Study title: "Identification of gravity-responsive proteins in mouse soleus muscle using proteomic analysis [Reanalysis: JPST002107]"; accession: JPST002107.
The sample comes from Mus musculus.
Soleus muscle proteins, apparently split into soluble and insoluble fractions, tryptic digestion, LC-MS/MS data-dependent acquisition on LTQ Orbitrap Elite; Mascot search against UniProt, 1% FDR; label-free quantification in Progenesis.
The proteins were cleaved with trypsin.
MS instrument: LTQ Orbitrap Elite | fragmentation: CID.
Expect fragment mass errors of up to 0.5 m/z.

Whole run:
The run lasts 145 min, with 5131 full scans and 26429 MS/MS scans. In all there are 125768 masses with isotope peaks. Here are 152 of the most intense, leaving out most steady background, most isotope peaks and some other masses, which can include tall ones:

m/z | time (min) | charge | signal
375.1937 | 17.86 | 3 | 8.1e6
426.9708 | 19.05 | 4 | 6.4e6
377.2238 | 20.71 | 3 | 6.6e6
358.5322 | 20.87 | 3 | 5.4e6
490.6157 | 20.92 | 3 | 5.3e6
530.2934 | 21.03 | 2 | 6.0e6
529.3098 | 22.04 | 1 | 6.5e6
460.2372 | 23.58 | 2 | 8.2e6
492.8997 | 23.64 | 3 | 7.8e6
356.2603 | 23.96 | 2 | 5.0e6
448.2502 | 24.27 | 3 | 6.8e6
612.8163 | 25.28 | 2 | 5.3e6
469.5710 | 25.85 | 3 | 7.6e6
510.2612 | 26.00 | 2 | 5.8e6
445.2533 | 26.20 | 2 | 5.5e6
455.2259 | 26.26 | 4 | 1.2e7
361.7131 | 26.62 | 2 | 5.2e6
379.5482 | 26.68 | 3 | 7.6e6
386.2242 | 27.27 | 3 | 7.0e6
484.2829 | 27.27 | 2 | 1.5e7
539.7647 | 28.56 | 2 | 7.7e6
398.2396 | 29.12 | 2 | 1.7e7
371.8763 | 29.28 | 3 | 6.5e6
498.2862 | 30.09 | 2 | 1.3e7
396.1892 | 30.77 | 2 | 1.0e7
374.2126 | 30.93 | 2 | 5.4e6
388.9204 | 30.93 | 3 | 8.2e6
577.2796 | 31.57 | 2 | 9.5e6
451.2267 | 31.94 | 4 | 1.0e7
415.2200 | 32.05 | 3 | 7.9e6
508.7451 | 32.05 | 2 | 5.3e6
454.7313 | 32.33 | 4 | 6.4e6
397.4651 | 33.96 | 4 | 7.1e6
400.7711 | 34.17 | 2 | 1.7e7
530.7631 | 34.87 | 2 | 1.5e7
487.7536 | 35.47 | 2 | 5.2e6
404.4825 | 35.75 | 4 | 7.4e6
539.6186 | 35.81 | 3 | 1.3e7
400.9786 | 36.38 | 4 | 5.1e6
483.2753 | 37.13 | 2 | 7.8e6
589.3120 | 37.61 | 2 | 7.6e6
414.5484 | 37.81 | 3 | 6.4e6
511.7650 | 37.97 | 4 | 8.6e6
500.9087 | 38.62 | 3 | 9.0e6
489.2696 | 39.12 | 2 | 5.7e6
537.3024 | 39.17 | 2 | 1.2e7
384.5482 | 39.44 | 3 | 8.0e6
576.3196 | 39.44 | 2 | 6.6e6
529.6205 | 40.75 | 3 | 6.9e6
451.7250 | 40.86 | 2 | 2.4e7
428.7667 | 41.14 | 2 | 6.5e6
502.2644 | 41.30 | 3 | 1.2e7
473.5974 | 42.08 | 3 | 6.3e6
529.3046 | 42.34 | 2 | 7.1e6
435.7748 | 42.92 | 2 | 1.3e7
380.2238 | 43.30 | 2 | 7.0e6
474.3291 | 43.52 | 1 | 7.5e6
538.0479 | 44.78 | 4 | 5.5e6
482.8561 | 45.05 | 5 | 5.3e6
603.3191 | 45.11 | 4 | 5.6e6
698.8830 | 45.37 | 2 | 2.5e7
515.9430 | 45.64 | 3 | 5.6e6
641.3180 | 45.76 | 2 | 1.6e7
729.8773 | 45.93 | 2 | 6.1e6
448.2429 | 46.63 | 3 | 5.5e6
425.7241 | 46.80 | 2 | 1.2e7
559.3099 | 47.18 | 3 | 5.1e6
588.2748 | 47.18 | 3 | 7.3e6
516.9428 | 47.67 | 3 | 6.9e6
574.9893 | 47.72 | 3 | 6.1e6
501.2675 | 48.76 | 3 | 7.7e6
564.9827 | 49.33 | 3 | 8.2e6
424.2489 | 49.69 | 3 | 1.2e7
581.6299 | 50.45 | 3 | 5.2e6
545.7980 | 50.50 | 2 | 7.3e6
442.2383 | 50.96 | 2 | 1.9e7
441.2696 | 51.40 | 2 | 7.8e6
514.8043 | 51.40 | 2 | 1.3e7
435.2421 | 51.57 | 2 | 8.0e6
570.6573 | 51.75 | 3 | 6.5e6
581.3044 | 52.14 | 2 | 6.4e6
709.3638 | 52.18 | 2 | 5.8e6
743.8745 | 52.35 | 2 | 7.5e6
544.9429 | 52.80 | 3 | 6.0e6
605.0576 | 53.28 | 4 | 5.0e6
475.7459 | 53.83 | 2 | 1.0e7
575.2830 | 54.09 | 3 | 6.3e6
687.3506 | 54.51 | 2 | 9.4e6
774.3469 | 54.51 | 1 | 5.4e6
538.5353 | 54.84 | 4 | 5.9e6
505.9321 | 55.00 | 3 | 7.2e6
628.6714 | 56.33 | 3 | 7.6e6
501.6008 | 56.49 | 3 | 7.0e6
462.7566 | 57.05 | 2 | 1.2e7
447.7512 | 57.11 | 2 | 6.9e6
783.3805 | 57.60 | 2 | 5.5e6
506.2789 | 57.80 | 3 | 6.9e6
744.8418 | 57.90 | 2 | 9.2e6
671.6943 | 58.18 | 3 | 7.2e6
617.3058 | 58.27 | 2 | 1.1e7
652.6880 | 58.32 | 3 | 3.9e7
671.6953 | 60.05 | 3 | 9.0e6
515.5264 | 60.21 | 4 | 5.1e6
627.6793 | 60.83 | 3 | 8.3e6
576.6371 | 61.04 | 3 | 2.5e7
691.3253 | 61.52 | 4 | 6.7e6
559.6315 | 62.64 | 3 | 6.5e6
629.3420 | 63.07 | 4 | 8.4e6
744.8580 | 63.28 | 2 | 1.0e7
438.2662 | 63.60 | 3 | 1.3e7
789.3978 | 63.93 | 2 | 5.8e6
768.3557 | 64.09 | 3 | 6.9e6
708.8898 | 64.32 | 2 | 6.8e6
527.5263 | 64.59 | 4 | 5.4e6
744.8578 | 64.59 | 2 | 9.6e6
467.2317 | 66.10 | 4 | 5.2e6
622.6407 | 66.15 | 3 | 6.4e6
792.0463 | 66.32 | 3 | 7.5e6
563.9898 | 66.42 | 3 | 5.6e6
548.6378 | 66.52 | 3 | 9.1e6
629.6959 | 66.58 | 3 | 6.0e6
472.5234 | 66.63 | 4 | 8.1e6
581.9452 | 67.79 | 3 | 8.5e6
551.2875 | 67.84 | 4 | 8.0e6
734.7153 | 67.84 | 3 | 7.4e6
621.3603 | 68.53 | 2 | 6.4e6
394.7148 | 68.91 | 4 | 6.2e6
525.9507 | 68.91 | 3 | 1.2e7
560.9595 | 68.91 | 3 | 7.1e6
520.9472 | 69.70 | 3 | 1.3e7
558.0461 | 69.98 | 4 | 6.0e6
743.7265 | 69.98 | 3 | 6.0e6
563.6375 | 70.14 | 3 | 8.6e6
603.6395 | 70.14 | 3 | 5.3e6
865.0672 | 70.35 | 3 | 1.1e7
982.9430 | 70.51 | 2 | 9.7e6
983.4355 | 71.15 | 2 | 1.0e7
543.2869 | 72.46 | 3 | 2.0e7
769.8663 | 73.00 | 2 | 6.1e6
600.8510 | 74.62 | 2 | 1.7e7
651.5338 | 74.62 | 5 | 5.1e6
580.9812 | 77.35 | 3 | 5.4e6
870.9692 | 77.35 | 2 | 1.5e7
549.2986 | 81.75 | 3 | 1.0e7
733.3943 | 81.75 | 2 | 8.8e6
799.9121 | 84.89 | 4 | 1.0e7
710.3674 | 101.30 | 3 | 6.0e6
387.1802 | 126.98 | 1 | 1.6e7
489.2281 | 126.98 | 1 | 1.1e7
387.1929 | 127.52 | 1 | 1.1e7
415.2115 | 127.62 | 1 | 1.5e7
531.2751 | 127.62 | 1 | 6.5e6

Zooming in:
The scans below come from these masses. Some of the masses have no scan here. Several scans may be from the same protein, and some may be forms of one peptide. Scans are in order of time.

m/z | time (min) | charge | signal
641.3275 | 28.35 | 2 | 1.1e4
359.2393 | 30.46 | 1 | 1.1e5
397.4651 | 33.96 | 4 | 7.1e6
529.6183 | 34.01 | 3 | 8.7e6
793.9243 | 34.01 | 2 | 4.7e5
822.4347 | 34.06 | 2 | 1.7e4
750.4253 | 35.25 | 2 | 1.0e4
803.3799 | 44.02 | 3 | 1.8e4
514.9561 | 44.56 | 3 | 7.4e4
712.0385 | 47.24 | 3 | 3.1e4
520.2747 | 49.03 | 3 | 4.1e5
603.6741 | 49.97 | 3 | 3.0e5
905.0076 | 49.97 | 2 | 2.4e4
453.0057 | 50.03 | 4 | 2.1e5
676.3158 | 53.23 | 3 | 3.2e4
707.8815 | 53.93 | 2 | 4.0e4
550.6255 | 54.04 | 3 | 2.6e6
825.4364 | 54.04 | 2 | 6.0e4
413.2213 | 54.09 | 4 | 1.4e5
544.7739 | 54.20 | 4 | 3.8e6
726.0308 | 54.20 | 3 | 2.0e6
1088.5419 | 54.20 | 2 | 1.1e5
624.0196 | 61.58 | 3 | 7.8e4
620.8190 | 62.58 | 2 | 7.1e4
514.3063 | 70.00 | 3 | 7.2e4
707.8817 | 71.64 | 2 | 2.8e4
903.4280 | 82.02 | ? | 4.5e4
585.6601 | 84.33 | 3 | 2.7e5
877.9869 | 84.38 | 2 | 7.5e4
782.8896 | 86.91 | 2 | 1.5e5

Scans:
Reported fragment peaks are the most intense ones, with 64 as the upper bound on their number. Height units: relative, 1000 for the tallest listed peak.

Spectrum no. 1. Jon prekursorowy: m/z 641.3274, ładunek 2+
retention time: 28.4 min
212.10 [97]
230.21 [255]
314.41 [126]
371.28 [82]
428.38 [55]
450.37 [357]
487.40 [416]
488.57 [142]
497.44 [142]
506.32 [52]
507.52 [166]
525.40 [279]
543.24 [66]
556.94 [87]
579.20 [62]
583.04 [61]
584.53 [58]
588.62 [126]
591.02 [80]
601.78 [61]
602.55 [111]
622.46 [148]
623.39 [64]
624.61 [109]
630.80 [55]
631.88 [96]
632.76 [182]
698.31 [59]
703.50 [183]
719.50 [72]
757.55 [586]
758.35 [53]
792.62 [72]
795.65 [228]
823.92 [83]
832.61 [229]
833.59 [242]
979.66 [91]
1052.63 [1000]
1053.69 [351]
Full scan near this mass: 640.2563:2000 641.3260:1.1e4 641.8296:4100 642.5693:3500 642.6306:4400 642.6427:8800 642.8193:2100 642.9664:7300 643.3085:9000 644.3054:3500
Explained peaks: none
Interpretation: not identified

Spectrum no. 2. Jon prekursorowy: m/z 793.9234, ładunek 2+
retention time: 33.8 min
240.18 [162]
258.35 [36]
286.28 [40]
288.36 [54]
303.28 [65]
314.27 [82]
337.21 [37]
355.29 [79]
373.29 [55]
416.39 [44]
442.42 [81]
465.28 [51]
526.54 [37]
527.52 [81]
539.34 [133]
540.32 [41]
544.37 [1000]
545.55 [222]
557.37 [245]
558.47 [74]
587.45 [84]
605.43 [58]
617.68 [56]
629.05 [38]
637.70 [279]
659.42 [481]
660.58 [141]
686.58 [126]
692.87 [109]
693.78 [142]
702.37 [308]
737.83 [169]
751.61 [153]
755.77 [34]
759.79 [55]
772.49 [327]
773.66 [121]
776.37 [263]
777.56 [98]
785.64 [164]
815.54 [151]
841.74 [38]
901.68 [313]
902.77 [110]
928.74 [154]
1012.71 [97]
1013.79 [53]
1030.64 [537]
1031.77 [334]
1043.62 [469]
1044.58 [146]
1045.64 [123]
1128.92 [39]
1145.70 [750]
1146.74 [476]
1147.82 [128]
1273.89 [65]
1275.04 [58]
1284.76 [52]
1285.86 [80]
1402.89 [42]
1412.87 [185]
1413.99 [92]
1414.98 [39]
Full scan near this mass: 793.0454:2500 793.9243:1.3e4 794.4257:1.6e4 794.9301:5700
Explained peaks: 303.28 is y2; 416.39 is y3; 544.37 is y4; 659.42 is y5; 772.49 is y6; 901.68 is y7; 1030.64 is y8; 1145.70 is y9; 1273.89 is y10; 637.70 is y10^2; 1402.89 is y11; 737.83 is y12^2; 314.27 is b3; 442.42 is b4; 557.37 is b5; 686.58 is b6; 815.54 is b7; 928.74 is b8; 1043.62 is b9; 1284.76 is b11; 1412.87 is b12; 526.54 is y4-H2O; 527.52 is y4-NH3; 1012.71 is y8-H2O; 539.34 is b5-H2O; 545.55 is y4 13C; 558.47 is b5 13C; 660.58 is y5 13C; 773.66 is y6 13C; 902.77 is y7 13C; 1013.79 is y8-H2O 13C; 1031.77 is y8 13C; 1044.58 is b9 13C; 1146.74 is y9 13C; 1275.04 is y10 13C; 1413.99 is b12 13C
Interpretation: IAEKDEEIDQLKR
Confidence: 0.99

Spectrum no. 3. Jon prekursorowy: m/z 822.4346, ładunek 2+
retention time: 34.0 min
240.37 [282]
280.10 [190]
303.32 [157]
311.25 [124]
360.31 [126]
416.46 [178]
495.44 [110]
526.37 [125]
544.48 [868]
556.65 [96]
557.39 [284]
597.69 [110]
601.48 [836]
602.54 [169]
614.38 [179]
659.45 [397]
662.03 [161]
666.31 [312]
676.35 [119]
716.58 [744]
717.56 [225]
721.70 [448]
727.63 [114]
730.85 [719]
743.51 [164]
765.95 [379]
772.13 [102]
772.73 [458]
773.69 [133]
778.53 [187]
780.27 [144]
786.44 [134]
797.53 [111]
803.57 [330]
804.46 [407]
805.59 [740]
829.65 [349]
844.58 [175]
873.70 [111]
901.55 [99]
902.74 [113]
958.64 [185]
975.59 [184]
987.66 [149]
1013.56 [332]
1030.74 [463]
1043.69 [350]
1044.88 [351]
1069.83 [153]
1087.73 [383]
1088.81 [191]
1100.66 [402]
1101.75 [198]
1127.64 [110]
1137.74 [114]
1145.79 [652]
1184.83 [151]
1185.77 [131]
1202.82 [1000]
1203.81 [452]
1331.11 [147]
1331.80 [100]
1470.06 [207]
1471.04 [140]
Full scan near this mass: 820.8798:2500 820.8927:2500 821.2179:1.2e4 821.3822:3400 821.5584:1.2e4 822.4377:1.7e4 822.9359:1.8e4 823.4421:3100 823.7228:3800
Explained peaks: 303.32 is y2; 416.46 is y3; 544.48 is y4; 659.45 is y5; 772.73 is y6; 901.55 is y7; 1030.74 is y8; 1145.79 is y9; 666.31 is y10^2; 730.85 is y11^2; 765.95 is y12^2; 614.38 is b5; 743.51 is b6; 1100.66 is b9; 1470.06 is b12; 526.37 is y4-H2O; 1127.64 is y9-H2O; 844.58 is a7; 773.69 is y6 13C; 1101.75 is b9 13C; 1471.04 is b12 13C
Interpretation: IAEK(cam)DEEIDQLKR
Confidence: 0.45
Close rivals: IAEKD(cam)EEIDQLKR, 0.15; IAEKDE(cam)EIDQLKR, 0.05; something unlisted, 0.35

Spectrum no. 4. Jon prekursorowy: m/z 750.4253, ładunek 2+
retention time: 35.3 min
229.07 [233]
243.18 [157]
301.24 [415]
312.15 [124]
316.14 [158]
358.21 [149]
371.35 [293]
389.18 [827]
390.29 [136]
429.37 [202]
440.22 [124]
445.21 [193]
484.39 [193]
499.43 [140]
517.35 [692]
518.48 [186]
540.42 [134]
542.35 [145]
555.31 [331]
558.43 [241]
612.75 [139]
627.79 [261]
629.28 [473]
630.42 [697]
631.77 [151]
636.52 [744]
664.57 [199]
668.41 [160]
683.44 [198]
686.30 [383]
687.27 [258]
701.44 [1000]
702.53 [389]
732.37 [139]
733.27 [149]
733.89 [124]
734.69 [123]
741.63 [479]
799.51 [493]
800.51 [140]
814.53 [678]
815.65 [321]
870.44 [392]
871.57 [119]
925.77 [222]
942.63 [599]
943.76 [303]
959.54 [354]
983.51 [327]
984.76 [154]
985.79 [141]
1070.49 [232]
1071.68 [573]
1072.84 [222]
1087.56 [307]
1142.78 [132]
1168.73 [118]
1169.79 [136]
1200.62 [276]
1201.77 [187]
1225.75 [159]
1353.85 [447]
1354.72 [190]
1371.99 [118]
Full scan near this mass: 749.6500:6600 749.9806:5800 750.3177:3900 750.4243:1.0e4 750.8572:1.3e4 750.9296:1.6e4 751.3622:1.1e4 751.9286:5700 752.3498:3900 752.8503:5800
Explained peaks: 389.18 is y4; 517.35 is y5; 630.42 is y6; 701.44 is y7; 814.53 is y8; 942.63 is y9; 1071.68 is y10; 1142.78 is y11; 636.52 is y12^2; 229.07 is b2; 358.21 is b3; 686.30 is b6; 799.51 is b7; 870.44 is b8; 983.51 is b9; 1168.73 is b11; 1225.75 is b12; 1353.85 is b13; 499.43 is y5-H2O; 683.44 is y7-H2O; 668.41 is b6-H2O or b13-H2O^2; 741.63 is prec-H2O^2; 390.29 is y4 13C; 518.48 is y5 13C; 702.53 is y7 13C; 800.51 is b7 13C; 815.65 is y8 13C; 871.57 is b8 13C; 943.76 is y9 13C; 1072.84 is y10 13C; 1354.72 is b13 13C
Interpretation: LDEAEQLALKGGKK
Confidence: 0.50
Close rivals: LDEAEQIALKGGKK, 0.50

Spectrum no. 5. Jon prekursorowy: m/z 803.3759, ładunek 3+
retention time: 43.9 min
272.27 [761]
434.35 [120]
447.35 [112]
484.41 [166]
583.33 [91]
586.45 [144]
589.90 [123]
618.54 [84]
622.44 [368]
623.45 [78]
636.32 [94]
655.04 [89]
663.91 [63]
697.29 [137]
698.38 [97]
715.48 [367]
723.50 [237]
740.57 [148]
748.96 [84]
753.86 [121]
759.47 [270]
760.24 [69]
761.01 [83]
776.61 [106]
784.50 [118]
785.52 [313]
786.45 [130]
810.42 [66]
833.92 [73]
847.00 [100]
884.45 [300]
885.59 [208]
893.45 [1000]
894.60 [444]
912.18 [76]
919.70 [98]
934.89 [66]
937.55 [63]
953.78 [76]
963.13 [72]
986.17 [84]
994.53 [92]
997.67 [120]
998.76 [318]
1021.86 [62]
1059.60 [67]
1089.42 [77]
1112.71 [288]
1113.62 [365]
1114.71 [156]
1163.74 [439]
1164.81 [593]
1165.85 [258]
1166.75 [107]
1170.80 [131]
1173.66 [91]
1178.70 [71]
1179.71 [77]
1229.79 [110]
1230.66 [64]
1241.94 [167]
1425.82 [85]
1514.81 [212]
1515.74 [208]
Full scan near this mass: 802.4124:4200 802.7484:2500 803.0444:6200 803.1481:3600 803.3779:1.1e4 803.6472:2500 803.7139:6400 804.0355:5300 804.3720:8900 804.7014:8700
Explained peaks: 484.41 is y4; 893.45 is y8; 447.35 is y8^2; 994.53 is y9; 1178.70 is y11; 589.90 is y11^2; 618.54 is y12^2; 847.00 is y17^2; 586.45 is b6; 715.48 is b7; 1229.79 is b13; 663.91 is b14^2; 1514.81 is b16; 655.04 is b14-H2O^2; 748.96 is b16-H2O^2; 953.78 is b20-H2O^2; 272.27 is y2 or b3; 894.60 is y8 13C; 1230.66 is b13 13C; 1515.74 is b16 13C
Interpretation: VDGSNLEGGSQQGPSTPPNTPDPR with an M+1 precursor
Confidence: 0.65
Close rivals: VDGSNLEGGSQQ(deam)GPSTPPNTPDPR, 0.10; VDGSNLEGGSQ(deam)QGPSTPPNTPDPR, 0.10; something unlisted, 0.15

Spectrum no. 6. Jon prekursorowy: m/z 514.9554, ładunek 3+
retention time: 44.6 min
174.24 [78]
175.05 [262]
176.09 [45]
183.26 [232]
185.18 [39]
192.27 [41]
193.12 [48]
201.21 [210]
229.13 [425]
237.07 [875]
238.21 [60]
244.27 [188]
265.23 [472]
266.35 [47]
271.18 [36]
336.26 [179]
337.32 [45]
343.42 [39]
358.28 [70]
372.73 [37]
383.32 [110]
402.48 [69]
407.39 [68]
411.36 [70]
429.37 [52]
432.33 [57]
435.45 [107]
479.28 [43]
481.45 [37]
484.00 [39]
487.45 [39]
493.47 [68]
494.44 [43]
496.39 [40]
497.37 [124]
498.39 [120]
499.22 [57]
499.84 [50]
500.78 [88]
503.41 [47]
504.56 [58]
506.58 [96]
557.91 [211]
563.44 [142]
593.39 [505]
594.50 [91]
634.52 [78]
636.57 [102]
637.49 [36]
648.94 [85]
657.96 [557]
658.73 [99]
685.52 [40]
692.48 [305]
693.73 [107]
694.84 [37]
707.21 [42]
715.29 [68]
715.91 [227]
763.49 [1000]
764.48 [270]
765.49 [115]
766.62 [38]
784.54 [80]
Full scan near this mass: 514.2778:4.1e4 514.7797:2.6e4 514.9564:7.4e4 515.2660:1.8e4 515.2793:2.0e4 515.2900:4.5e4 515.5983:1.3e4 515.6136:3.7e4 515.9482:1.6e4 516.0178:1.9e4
Explained peaks: 432.33 is y4; 493.47 is y9^2; 557.91 is y10^2; 593.39 is y11^2; 657.96 is y12^2; 229.13 is b2; 648.94 is y12-H2O^2; 201.21 is a2
Interpretation: LDEAEQLALKGGK(carb)K
Confidence: 0.35
Close rivals: LDEAEQIALKGGK(carb)K, 0.35; LDEAEQLALK(carb)GGKK, 0.10; something unlisted, 0.20

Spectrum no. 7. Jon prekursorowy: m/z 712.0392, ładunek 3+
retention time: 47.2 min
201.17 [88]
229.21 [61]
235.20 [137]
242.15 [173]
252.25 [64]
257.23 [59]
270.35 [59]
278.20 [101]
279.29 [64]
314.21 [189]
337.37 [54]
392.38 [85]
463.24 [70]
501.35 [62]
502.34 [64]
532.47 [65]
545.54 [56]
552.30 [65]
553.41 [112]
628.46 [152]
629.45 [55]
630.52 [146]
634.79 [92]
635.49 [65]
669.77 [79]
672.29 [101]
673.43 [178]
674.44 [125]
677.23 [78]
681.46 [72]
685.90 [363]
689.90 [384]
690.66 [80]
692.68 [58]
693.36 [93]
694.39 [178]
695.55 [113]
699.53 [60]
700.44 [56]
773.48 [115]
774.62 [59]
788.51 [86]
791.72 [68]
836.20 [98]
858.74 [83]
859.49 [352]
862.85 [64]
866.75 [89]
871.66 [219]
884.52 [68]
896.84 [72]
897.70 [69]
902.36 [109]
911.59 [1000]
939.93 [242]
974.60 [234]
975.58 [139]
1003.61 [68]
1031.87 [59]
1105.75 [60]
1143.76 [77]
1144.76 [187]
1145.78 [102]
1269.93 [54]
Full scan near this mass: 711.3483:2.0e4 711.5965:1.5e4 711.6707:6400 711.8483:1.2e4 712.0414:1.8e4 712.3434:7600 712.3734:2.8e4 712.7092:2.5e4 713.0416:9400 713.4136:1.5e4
Explained peaks: 545.54 is y4; 673.43 is y5; 788.51 is y6; 974.60 is y8; 1105.75 is y9; 634.79 is y10^2; 939.93 is y15^2; 1003.61 is y16^2; 257.23 is b2; 694.39 is b6; 866.75 is b7; 229.21 is a2; 553.41 is y9^2 or a5; 975.58 is y8 13C
Interpretation: KKPLNID(cam)YMGEDQLREK
Confidence: 0.45
Close rivals: KK(cam)PLNIDYMGEDQLREK, 0.15; something unlisted, 0.40

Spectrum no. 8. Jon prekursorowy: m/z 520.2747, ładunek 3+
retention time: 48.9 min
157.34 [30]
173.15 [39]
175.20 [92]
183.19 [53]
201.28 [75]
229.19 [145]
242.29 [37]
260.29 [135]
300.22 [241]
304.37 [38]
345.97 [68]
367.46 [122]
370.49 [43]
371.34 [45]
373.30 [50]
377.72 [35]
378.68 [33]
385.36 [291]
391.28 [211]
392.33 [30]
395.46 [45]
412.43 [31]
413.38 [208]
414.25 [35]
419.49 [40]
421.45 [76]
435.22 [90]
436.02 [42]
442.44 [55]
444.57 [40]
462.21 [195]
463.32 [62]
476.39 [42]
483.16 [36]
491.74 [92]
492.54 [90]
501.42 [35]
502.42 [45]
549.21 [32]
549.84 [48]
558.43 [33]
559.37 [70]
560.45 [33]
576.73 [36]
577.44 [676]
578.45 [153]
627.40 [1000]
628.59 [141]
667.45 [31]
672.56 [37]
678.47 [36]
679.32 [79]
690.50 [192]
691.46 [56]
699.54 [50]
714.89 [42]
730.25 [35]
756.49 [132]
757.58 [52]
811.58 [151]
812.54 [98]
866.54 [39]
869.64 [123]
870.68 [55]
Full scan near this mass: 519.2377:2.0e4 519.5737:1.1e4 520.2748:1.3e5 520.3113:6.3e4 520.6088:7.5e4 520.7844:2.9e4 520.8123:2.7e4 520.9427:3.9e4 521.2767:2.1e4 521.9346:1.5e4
Explained peaks: 175.20 is y1; 304.37 is y2; 391.28 is y3; 462.21 is y4; 577.44 is y5; 690.50 is y6; 345.97 is y6^2; 627.40 is b5; 756.49 is b6; 869.64 is b7; 435.22 is b7^2; 491.74 is b8^2; 373.30 is y3-H2O; 559.37 is y5-H2O; 392.33 is y3 13C; 463.32 is y4 13C; 560.45 is y5-H2O 13C; 578.45 is y5 13C; 691.46 is y6 13C; 757.58 is b6 13C; 870.68 is b7 13C
Interpretation: (cam)-KIAEQELLDASER
Confidence: 0.30
Close rivals: K(cam)IAEQELLDASER, 0.15; KIAEQE(cam)LLDASER, 0.15; KIAE(cam)QELLDASER, 0.10; something unlisted, 0.30

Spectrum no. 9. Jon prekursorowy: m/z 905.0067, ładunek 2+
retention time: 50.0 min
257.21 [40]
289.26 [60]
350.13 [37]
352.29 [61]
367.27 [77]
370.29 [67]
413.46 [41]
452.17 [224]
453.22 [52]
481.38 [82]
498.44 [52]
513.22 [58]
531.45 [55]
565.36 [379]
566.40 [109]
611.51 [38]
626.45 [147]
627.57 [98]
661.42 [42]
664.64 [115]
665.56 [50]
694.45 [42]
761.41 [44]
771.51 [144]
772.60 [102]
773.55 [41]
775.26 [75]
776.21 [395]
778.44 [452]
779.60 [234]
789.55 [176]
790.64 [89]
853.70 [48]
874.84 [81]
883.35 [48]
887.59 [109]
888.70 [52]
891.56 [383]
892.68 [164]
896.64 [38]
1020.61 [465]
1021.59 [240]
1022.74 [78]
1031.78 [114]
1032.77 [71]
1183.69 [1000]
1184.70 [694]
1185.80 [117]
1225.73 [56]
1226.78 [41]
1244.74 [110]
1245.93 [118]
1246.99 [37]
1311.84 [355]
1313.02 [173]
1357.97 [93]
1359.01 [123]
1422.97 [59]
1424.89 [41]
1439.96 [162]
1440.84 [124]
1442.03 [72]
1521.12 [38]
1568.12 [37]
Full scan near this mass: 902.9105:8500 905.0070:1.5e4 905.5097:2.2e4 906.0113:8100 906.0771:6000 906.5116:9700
Explained peaks: 289.26 is y2; 452.17 is y3; 565.36 is y4; 664.64 is y5; 778.44 is y6; 891.56 is y7; 1020.61 is y8; 1183.69 is y9; 1311.84 is y10; 1439.96 is y11; 370.29 is b3; 498.44 is b4; 626.45 is b5; 789.55 is b6; 1031.78 is b8; 1244.74 is b10; 1357.97 is b11; 352.29 is b3-H2O; 481.38 is b4-NH3; 771.51 is b6-H2O; 453.22 is y3 13C; 566.40 is y4 13C; 665.56 is y5 13C; 779.60 is y6 13C; 790.64 is b6 13C; 892.68 is y7 13C; 1021.59 is y8 13C; 1032.77 is b8 13C; 1184.70 is y9 13C; 1313.02 is y10 13C; 1440.84 is y11 13C
Interpretation: LKQQKYEINVLYNR
Confidence: 0.99

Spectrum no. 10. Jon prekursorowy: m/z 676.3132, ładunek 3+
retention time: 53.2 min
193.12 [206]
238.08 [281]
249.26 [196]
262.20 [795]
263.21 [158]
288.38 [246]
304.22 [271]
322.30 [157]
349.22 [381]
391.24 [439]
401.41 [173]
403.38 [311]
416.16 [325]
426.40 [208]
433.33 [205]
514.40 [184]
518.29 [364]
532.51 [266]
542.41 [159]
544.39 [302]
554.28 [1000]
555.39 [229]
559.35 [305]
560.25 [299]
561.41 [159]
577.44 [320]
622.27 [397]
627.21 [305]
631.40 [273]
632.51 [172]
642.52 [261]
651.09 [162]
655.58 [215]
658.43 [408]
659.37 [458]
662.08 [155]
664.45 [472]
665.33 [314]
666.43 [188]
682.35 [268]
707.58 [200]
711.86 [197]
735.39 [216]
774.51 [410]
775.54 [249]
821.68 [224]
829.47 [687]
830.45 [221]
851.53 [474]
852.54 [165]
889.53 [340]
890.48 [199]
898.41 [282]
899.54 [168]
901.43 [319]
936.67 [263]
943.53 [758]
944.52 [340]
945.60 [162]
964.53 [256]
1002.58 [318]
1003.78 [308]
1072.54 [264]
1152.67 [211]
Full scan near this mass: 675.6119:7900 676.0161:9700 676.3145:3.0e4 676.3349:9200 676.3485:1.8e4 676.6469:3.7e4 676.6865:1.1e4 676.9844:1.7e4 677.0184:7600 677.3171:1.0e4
Explained peaks: 262.20 is y2; 391.24 is y3; 554.28 is y4; 682.35 is y5; 829.47 is y6; 943.53 is y7; 1072.54 is y8; 416.16 is b3; 544.39 is b4; 898.41 is y14-H2O^2; 555.39 is y4 13C; 830.45 is y6 13C; 944.52 is y7 13C
Interpretation: (cam)-RSDKYTFENFQYESR
Confidence: 0.45
Close rivals: RSDK(cam)YTFENFQYESR, 0.10; RSD(cam)KYTFENFQYESR, 0.10; something unlisted, 0.35

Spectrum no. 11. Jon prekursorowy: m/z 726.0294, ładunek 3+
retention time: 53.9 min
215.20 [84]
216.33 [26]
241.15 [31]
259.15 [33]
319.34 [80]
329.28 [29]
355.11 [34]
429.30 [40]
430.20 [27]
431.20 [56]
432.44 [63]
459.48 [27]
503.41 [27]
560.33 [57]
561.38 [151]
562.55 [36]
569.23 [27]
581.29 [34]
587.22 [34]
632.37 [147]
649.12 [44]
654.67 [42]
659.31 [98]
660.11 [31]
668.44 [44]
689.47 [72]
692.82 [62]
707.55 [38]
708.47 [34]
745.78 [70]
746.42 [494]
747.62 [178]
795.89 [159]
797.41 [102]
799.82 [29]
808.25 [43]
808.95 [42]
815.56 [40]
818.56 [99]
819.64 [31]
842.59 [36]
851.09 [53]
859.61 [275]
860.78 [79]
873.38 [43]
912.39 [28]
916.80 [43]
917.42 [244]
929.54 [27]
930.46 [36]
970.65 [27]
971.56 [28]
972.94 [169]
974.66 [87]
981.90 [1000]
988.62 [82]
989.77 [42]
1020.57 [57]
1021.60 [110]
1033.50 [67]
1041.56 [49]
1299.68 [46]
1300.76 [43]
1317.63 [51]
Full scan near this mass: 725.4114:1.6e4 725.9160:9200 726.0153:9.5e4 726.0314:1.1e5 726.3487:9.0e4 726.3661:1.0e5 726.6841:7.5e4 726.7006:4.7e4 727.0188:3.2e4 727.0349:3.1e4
Explained peaks: 560.33 is y4; 689.47 is y5; 818.56 is y6; 1033.50 is y8; 581.29 is y9^2; 795.89 is y13^2; 859.61 is y14^2; 917.42 is y15^2; 981.90 is y16^2; 215.20 is b2; 587.22 is b5; 808.95 is b14^2; 873.38 is b15^2; 569.23 is b5-H2O; 972.94 is y16-NH3^2 or y16-H2O^2; 819.64 is y6 13C
Interpretation: TLEDQVSELKSKEEEQQR
Confidence: 0.99

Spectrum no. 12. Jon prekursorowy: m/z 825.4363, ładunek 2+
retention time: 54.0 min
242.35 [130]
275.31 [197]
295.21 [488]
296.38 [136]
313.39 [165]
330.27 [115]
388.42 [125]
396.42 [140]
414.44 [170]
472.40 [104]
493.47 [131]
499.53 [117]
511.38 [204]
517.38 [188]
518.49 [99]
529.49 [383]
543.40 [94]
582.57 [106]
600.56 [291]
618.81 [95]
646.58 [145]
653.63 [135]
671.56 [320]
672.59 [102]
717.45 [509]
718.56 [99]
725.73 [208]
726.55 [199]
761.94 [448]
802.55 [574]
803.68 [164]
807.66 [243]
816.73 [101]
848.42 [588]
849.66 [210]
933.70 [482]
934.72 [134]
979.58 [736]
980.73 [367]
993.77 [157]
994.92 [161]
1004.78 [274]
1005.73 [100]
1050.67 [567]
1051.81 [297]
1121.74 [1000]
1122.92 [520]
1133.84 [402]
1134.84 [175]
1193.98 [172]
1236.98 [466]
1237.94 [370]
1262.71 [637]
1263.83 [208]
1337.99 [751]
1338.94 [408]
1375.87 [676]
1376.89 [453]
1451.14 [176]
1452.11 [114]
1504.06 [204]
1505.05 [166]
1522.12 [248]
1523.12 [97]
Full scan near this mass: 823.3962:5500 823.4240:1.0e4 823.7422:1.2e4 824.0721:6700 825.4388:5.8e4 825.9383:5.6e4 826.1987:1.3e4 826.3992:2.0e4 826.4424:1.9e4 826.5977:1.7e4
Explained peaks: 275.31 is y2; 388.42 is y3; 517.38 is y4; 646.58 is y5; 717.45 is y6; 848.42 is y7; 979.58 is y8; 1050.67 is y9; 1121.74 is y10; 1236.98 is y11; 1337.99 is y12; 1451.14 is y13; 1522.12 is y14; 313.39 is b3; 414.44 is b4; 529.49 is b5; 600.56 is b6; 671.56 is b7; 802.55 is b8; 933.70 is b9; 1004.78 is b10; 1133.84 is b11; 1262.71 is b12; 1375.87 is b13; 1504.06 is b14; 499.53 is y4-H2O; 396.42 is b4-H2O; 511.38 is b5-H2O; 582.57 is b6-H2O; 653.63 is b7-H2O; 816.73 is prec-H2O^2; 672.59 is b7 13C; 718.56 is y6 13C; 803.68 is b8 13C; 934.72 is b9 13C; 980.73 is y8 13C; 1005.73 is b10 13C; 1051.81 is y9 13C; 1122.92 is y10 13C; 1134.84 is b11 13C; 1237.94 is y11 13C; 1263.83 is b12 13C; 1338.94 is y12 13C; 1376.89 is b13 13C; 1452.11 is y13 13C; 1505.05 is b14 13C; 1523.12 is y14 13C
Interpretation: KAITDAAMMAEELKK
Confidence: 0.99

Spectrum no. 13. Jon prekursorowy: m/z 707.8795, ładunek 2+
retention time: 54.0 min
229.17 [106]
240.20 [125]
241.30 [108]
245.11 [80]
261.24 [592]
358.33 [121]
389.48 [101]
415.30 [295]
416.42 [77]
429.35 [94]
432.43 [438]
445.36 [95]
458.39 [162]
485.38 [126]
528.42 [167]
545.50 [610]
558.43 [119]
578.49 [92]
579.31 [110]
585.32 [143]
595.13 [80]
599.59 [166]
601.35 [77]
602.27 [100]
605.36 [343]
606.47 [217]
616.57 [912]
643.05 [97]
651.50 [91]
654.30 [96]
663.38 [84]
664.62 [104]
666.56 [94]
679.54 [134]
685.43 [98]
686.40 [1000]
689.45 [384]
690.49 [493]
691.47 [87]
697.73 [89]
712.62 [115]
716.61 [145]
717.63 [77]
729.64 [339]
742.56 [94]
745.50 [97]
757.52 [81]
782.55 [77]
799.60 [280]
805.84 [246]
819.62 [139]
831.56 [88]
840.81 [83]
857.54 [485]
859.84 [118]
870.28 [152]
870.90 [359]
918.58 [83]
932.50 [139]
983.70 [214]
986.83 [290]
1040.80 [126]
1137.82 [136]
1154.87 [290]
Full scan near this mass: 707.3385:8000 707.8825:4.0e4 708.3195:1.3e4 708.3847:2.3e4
Explained peaks: 261.24 is y3; 432.43 is y4; 545.50 is y5; 616.57 is y6; 729.64 is y7; 857.54 is y8; 986.83 is y9; 651.50 is y12^2; 229.17 is b2; 358.33 is b3; 429.35 is b4; 558.43 is b5; 686.40 is b6; 799.60 is b7; 983.70 is b9; 1154.87 is b10; 415.30 is y4-NH3; 528.42 is y5-NH3; 712.62 is y7-NH3; 782.55 is b7-NH3; 1137.82 is b10-NH3; 416.42 is y4-NH3 13C
Interpretation: LDEAEQLALK(carb)GGK
Confidence: 0.45
Close rivals: LDEAEQIALK(carb)GGK, 0.45

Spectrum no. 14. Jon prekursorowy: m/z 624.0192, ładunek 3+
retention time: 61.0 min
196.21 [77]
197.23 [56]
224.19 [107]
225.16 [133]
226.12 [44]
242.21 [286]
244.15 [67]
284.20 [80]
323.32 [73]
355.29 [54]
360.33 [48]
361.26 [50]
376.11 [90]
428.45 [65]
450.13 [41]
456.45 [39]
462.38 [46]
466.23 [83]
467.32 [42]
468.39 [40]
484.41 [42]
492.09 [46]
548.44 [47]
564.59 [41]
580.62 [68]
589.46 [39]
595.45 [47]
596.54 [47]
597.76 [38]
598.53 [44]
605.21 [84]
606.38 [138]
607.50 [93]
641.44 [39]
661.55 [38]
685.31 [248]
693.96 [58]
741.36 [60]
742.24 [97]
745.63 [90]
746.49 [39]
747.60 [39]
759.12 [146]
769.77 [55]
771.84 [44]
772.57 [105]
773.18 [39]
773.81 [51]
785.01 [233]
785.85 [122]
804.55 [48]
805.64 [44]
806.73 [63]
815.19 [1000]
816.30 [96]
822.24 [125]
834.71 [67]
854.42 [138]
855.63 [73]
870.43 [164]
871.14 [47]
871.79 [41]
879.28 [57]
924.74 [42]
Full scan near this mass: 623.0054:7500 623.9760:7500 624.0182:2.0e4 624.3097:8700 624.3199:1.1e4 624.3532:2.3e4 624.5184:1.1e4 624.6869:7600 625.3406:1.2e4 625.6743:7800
Explained peaks: 360.33 is y2; 804.55 is y6; 693.96 is y11^2; 815.19 is y13^2; 242.21 is b2; 355.29 is b3; 484.41 is b4; 224.19 is b2-H2O; 225.16 is b2-NH3; 466.23 is b4-H2O
Interpretation: IQLELNQVKSEIDRK(cam)
Confidence: 0.20
Close rivals: IQLELNQVKSEID(cam)RK, 0.15; IQLELNQVK(cam)SEIDRK, 0.15; IQLELNQVKSE(cam)IDRK, 0.15; something unlisted, 0.35

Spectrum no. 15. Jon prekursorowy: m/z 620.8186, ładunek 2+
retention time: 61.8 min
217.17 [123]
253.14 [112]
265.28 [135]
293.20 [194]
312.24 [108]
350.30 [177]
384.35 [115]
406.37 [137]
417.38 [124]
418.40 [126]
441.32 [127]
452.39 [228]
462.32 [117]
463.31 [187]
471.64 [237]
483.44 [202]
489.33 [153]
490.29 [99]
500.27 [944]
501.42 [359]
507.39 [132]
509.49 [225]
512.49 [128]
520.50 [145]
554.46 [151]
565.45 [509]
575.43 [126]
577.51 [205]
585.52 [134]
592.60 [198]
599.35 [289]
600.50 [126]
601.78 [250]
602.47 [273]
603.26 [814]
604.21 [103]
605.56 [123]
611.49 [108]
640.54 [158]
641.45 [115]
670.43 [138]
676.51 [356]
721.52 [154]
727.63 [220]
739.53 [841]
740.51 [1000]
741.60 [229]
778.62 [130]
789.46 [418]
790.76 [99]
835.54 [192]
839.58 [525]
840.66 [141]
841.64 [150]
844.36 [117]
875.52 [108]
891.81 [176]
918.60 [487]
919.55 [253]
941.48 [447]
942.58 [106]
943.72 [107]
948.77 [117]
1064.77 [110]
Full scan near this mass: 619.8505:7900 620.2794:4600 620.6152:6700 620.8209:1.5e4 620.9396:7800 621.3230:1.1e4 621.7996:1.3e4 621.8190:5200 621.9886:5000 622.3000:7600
Explained peaks: none
Interpretation: no reliable match

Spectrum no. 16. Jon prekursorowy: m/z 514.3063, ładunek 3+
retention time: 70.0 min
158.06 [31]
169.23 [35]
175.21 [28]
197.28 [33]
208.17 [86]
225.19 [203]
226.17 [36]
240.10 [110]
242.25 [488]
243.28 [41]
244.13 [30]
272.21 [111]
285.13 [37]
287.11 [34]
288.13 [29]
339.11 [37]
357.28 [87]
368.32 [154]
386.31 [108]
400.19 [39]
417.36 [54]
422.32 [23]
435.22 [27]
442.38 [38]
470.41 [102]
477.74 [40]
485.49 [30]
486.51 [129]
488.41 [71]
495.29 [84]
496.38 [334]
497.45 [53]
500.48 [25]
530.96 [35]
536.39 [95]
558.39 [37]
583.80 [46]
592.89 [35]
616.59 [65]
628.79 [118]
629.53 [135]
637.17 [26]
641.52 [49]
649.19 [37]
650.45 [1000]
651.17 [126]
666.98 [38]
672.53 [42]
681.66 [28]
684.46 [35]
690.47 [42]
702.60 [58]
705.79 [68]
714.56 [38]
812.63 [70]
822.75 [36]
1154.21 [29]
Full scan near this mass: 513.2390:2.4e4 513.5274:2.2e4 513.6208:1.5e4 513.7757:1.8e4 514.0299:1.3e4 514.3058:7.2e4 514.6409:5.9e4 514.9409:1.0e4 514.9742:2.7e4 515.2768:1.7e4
Explained peaks: 417.36 is y3; 488.41 is y4; 616.59 is y5; 536.39 is y9^2; 592.89 is y10^2; 650.45 is y11^2; 714.56 is y12^2; 242.25 is b2; 357.28 is b3; 684.46 is b6; 812.63 is b7; 641.52 is y11-H2O^2; 225.19 is b2-NH3; 442.38 is a4; 470.41 is b4 or y4-H2O
Interpretation: LQDLVDKLQAK(carb)VK
Confidence: 0.80
Close rivals: LQDLVDKLQAKVK(carb), 0.05; something unlisted, 0.15

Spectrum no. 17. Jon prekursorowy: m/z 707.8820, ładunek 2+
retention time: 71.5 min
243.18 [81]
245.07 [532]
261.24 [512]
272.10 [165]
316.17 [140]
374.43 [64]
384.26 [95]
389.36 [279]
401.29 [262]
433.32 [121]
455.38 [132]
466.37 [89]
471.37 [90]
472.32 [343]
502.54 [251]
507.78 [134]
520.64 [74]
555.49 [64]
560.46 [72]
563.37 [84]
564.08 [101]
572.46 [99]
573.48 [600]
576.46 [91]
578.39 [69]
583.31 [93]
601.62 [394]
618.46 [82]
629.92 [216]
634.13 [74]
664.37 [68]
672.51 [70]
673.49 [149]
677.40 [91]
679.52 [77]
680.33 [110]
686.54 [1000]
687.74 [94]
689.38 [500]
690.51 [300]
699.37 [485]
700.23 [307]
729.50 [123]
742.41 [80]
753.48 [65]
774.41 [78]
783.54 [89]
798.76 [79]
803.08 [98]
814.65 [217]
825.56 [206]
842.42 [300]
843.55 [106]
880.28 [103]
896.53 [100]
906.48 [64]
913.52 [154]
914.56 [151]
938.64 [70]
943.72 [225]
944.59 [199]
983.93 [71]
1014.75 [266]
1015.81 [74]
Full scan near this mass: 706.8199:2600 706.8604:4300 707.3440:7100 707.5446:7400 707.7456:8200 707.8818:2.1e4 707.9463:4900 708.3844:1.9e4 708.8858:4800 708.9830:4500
Explained peaks: 261.24 is y3; 389.36 is y4; 502.54 is y5; 573.48 is y6; 686.54 is y7; 814.65 is y8; 943.72 is y9; 1014.75 is y10; 572.46 is y11^2; 629.92 is y12^2; 272.10 is b2; 401.29 is b3; 472.32 is b4; 729.50 is b6; 842.42 is b7; 913.52 is b8; 555.49 is y6-H2O; 583.31 is b5-H2O; 825.56 is b7-NH3; 896.53 is b8-NH3; 699.37 is prec-H2O^2; 687.74 is y7 13C; 843.55 is b7 13C; 1015.81 is y10 13C
Interpretation: (carb)-LDEAEQLALKGGK
Confidence: 0.45
Close rivals: (carb)-LDEAEQIALKGGK, 0.45

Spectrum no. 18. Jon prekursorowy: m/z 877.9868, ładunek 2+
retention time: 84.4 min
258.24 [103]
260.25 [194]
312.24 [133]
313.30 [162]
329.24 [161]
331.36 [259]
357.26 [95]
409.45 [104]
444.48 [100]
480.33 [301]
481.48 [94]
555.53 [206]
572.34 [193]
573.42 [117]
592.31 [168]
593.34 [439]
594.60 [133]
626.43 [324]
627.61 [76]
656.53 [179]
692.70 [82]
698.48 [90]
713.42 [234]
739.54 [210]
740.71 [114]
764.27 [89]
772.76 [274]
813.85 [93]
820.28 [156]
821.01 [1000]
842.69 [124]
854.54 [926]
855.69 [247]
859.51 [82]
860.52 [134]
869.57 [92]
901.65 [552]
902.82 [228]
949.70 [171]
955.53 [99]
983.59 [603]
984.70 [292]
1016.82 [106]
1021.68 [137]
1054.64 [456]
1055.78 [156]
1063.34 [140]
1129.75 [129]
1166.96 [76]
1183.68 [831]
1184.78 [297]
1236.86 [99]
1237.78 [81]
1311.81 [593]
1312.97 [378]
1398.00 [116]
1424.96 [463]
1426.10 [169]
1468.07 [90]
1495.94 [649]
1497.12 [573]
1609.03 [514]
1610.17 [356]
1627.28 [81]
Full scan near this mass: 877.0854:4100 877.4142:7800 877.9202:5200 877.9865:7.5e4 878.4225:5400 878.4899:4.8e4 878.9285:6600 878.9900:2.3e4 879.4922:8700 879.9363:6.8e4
Explained peaks: 260.25 is y2; 331.36 is y3; 444.48 is y4; 901.65 is y8; 1129.75 is y10; 764.27 is y13^2; 357.26 is b3; 626.43 is b5; 739.54 is b6; 854.54 is b7; 983.59 is b8; 1054.64 is b9; 1183.68 is b10; 1311.81 is b11; 656.53 is b11^2; 1424.96 is b12; 1495.94 is b13; 1609.03 is b14; 313.30 is y3-H2O; 555.53 is y5-NH3; 329.24 is a3; 627.61 is b5 13C; 740.71 is b6 13C; 855.69 is b7 13C; 902.82 is y8 13C; 984.70 is b8 13C; 1055.78 is b9 13C; 1184.78 is b10 13C; 1312.97 is b11 13C; 1426.10 is b12 13C; 1497.12 is b13 13C; 1610.17 is b14 13C
Interpretation: DLQLRLDEAEQLALK
Confidence: 0.99

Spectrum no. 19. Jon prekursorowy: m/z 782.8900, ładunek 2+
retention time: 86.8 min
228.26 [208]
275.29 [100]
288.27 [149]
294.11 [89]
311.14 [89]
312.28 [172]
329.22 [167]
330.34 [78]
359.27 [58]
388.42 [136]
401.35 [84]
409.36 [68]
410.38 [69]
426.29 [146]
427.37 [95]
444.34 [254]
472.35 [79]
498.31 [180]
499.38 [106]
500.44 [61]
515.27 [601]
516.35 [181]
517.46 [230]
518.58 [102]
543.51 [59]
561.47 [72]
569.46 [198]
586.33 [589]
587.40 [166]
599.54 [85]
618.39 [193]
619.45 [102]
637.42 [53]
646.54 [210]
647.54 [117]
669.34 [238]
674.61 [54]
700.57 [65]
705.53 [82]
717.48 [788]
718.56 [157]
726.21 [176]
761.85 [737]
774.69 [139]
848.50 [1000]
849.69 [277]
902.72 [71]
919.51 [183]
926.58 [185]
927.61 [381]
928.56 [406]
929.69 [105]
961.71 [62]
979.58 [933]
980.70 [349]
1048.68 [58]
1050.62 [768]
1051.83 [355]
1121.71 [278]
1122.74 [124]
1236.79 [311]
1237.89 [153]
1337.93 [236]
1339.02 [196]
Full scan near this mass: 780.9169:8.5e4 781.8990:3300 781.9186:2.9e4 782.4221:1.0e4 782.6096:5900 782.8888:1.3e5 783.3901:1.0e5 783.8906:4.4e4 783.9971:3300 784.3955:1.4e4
Compared with scan 12, this peptide measures about 85.09 Da lighter. The peaks in common include that scan's y2, y3, y4, y5, y8, y9, y10 and y11. Shifted by that mass: scan 12's b3 to 228.26 (b2 here), b4 to 329.22 (b3 here), b5 to 444.34 (b4 here), b6 to 515.27 (b5 here), b7 to 586.33 (b6 here).
Explained peaks: 275.29 is y2; 388.42 is y3; 517.46 is y4; 646.54 is y5; 979.58 is y8; 1050.62 is y9; 1121.71 is y10; 561.47 is y10^2; 1236.79 is y11; 726.21 is y13^2; 228.26 is b2; 329.22 is b3; 444.34 is b4; 515.27 is b5; 586.33 is b6; 919.51 is b9; 1048.68 is b10; 700.57 is y6-NH3; 961.71 is y8-H2O; 312.28 is b3-NH3; 426.29 is b4-H2O; 498.31 is b5-NH3; 717.48 is b7 or y6; 848.50 is y7 or b8; 516.35 is b5 13C; 518.58 is y4 13C; 587.40 is b6 13C; 647.54 is y5 13C; 980.70 is y8 13C; 1122.74 is y10 13C; 1237.89 is y11 13C
Interpretation: (carb)-AITDAAMMAEELKK
Confidence: 0.90

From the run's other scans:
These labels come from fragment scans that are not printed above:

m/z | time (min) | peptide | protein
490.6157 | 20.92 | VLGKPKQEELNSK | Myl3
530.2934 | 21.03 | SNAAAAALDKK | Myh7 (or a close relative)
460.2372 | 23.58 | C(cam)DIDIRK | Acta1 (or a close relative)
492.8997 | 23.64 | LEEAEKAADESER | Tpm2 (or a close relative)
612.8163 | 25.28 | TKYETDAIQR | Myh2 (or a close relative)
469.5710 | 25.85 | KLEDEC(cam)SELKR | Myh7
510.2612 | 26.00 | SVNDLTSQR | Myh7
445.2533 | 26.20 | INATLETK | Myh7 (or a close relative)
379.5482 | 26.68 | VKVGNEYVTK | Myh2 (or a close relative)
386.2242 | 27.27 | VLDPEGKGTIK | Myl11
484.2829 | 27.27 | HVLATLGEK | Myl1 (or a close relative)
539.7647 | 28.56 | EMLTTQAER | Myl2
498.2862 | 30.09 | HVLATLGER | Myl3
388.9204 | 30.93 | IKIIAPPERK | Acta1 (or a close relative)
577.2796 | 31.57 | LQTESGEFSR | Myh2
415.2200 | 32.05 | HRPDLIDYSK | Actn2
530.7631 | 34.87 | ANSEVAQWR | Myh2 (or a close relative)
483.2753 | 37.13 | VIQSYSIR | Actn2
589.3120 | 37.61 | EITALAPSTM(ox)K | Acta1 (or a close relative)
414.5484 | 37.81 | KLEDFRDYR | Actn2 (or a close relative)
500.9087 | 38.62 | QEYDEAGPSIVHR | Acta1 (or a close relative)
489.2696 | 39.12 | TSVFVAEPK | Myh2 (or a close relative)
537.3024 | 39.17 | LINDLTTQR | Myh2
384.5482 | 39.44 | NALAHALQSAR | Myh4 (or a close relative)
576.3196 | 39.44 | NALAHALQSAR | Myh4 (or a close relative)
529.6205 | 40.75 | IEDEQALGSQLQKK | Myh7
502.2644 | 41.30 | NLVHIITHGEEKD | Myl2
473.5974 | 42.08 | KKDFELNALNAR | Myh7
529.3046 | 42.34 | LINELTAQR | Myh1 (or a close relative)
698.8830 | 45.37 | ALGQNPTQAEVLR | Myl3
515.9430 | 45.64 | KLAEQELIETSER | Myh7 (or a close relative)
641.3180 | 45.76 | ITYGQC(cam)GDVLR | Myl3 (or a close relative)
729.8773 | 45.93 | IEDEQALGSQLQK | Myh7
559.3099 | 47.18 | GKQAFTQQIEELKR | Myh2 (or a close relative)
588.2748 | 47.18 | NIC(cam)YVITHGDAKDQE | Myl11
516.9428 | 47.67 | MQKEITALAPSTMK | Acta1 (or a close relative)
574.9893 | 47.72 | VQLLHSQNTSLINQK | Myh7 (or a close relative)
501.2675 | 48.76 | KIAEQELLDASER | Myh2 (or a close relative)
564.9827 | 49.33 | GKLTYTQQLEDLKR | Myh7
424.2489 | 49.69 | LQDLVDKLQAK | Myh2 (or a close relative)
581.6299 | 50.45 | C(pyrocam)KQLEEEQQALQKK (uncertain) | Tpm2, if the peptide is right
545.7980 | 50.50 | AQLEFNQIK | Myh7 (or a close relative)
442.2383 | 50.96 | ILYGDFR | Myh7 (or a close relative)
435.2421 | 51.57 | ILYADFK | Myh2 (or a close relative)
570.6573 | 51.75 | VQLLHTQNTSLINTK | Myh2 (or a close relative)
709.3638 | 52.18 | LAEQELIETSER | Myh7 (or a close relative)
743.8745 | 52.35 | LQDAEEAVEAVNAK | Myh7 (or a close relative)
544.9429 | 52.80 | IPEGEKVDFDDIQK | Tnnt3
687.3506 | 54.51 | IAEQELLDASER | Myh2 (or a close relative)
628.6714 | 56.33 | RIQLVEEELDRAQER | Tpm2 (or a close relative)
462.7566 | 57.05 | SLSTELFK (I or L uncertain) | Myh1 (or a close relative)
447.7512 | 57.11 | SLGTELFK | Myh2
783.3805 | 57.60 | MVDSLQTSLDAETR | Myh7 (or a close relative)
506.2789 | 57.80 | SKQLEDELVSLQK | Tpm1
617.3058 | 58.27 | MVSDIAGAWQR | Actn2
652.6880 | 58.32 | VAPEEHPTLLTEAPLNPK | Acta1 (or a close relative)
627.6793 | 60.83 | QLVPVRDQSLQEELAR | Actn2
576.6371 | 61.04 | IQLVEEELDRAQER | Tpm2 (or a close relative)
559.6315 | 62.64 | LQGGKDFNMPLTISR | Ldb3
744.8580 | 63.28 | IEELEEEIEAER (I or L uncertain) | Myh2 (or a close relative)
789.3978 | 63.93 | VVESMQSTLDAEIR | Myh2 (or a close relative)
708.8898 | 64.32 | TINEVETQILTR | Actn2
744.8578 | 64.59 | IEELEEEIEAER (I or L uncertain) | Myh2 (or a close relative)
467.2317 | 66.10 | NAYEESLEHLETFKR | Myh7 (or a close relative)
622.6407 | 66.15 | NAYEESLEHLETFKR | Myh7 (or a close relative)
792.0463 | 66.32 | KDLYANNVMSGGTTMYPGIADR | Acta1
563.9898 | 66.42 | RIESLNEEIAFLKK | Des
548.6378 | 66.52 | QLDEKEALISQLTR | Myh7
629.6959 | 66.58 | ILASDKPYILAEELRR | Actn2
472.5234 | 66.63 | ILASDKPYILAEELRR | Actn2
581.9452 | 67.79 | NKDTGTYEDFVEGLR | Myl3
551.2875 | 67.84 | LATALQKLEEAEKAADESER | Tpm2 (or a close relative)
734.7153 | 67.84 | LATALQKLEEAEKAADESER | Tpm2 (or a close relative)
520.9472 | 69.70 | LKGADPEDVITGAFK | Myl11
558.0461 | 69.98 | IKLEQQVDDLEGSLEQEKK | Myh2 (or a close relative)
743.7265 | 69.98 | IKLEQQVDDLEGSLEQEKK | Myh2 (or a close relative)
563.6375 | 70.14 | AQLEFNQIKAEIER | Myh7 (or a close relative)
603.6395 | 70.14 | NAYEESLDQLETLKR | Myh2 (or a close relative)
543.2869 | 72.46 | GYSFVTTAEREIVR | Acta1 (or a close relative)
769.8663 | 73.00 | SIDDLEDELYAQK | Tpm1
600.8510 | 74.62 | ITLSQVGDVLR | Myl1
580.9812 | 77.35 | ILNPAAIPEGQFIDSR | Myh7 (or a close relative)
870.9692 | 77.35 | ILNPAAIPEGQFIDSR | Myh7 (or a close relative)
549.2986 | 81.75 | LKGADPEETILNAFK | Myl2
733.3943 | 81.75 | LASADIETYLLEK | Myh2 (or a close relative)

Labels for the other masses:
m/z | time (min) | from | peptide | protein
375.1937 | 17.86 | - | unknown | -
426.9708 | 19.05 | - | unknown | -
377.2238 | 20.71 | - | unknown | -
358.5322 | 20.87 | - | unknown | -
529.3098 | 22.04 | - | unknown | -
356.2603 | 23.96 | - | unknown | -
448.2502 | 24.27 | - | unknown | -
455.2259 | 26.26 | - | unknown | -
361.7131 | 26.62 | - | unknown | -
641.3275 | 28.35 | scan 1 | unknown | -
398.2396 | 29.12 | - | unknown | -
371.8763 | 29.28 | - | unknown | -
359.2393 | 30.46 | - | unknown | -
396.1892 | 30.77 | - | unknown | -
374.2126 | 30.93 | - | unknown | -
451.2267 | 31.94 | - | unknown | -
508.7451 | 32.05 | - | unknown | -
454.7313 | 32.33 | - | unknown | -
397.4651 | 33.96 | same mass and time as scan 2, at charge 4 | IAEKDEEIDQLKR | Myh2 (or a close relative)
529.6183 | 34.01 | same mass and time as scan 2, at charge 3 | IAEKDEEIDQLKR | Myh2 (or a close relative)
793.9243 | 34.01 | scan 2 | IAEKDEEIDQLKR | Myh2 (or a close relative)
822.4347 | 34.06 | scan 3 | IAEK(cam)DEEIDQLKR (only a guess) | Myh2 (or a close relative), if the peptide is right
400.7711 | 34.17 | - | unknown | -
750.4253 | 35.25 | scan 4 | LDEAEQLALKGGKK (I or L uncertain) | Myh2 (or a close relative)
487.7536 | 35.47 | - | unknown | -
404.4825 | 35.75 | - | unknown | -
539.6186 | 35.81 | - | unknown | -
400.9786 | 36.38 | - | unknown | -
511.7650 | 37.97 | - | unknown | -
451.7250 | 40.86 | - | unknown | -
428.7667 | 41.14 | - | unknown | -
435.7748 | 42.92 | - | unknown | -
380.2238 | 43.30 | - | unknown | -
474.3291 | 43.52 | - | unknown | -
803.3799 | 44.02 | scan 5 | VDGSNLEGGSQQGPSTPPNTPDPR with an M+1 precursor (modification uncertain) | Myoz2
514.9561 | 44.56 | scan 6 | LDEAEQLALKGGK(carb)K (site uncertain) | Myh2 (or a close relative)
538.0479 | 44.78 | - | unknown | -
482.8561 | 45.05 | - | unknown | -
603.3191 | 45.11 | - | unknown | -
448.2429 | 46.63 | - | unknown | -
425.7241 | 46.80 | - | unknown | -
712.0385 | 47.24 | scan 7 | KKPLNID(cam)YMGEDQLREK (only a guess) | Tnnt1, if the peptide is right
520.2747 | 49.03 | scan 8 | (cam)-KIAEQELLDASER (only a guess) | Myh2 (or a close relative), if the peptide is right
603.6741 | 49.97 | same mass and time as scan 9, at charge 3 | LKQQKYEINVLYNR | Tnnt1
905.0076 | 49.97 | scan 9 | LKQQKYEINVLYNR | Tnnt1
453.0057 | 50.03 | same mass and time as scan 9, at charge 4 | LKQQKYEINVLYNR | Tnnt1
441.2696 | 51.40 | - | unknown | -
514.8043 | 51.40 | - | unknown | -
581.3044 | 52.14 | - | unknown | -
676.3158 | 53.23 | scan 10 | (cam)-RSDKYTFENFQYESR (only a guess) | Myoz2, if the peptide is right
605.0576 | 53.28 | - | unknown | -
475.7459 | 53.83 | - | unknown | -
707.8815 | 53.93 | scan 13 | LDEAEQLALK(carb)GGK (I or L uncertain) | Myh2 (or a close relative)
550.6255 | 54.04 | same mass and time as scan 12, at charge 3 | KAITDAAMMAEELKK | Myh2 (or a close relative)
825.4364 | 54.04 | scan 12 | KAITDAAMMAEELKK | Myh2 (or a close relative)
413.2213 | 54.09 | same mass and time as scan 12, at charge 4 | KAITDAAMMAEELKK | Myh2 (or a close relative)
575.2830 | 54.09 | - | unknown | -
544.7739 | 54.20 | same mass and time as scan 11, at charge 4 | TLEDQVSELKSKEEEQQR | Myh2 (or a close relative)
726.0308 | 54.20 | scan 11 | TLEDQVSELKSKEEEQQR | Myh2 (or a close relative)
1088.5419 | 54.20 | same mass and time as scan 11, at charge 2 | TLEDQVSELKSKEEEQQR | Myh2 (or a close relative)
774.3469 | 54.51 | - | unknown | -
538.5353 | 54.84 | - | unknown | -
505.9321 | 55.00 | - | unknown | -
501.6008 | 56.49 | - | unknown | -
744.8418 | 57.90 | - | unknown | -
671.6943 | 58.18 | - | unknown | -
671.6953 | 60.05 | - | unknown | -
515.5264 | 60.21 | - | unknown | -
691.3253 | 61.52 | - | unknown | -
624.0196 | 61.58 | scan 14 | IQLELNQVKSEIDRK(cam) (only a guess) | Myh2 (or a close relative), if the peptide is right
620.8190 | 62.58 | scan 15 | unknown | -
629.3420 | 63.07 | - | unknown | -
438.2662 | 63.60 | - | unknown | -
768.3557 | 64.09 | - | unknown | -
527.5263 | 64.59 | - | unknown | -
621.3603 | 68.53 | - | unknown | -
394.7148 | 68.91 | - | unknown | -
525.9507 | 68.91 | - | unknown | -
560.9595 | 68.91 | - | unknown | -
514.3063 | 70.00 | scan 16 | LQDLVDKLQAK(carb)VK (site uncertain) | Myh2 (or a close relative)
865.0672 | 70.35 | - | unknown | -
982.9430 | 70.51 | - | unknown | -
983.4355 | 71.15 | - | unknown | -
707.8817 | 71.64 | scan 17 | (carb)-LDEAEQLALKGGK (I or L uncertain) | Myh2 (or a close relative)
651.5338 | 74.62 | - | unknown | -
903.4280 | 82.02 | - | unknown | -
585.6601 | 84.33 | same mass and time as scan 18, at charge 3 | DLQLRLDEAEQLALK | Myh2
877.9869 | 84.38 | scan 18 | DLQLRLDEAEQLALK | Myh2
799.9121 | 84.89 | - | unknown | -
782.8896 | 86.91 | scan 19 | (carb)-AITDAAMMAEELKK | Myh2 (or a close relative)
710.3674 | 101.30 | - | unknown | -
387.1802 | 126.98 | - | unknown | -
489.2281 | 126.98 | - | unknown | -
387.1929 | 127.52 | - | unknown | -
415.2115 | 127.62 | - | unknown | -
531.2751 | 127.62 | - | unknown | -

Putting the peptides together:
- Scans 2, 4, 6, 11, 12, 13, 16, 17, 18 and 19: 8 peptides of Myosin-2 (Myh2, G3UW82). These scans cover residues 1258-1275, 1583-1595, 1764-1778, 1799-1817 and 1871-1883 of its 1942 residues. 7 of the peptides could also come from a close relative. Scans 3, 8 and 14 may belong here too.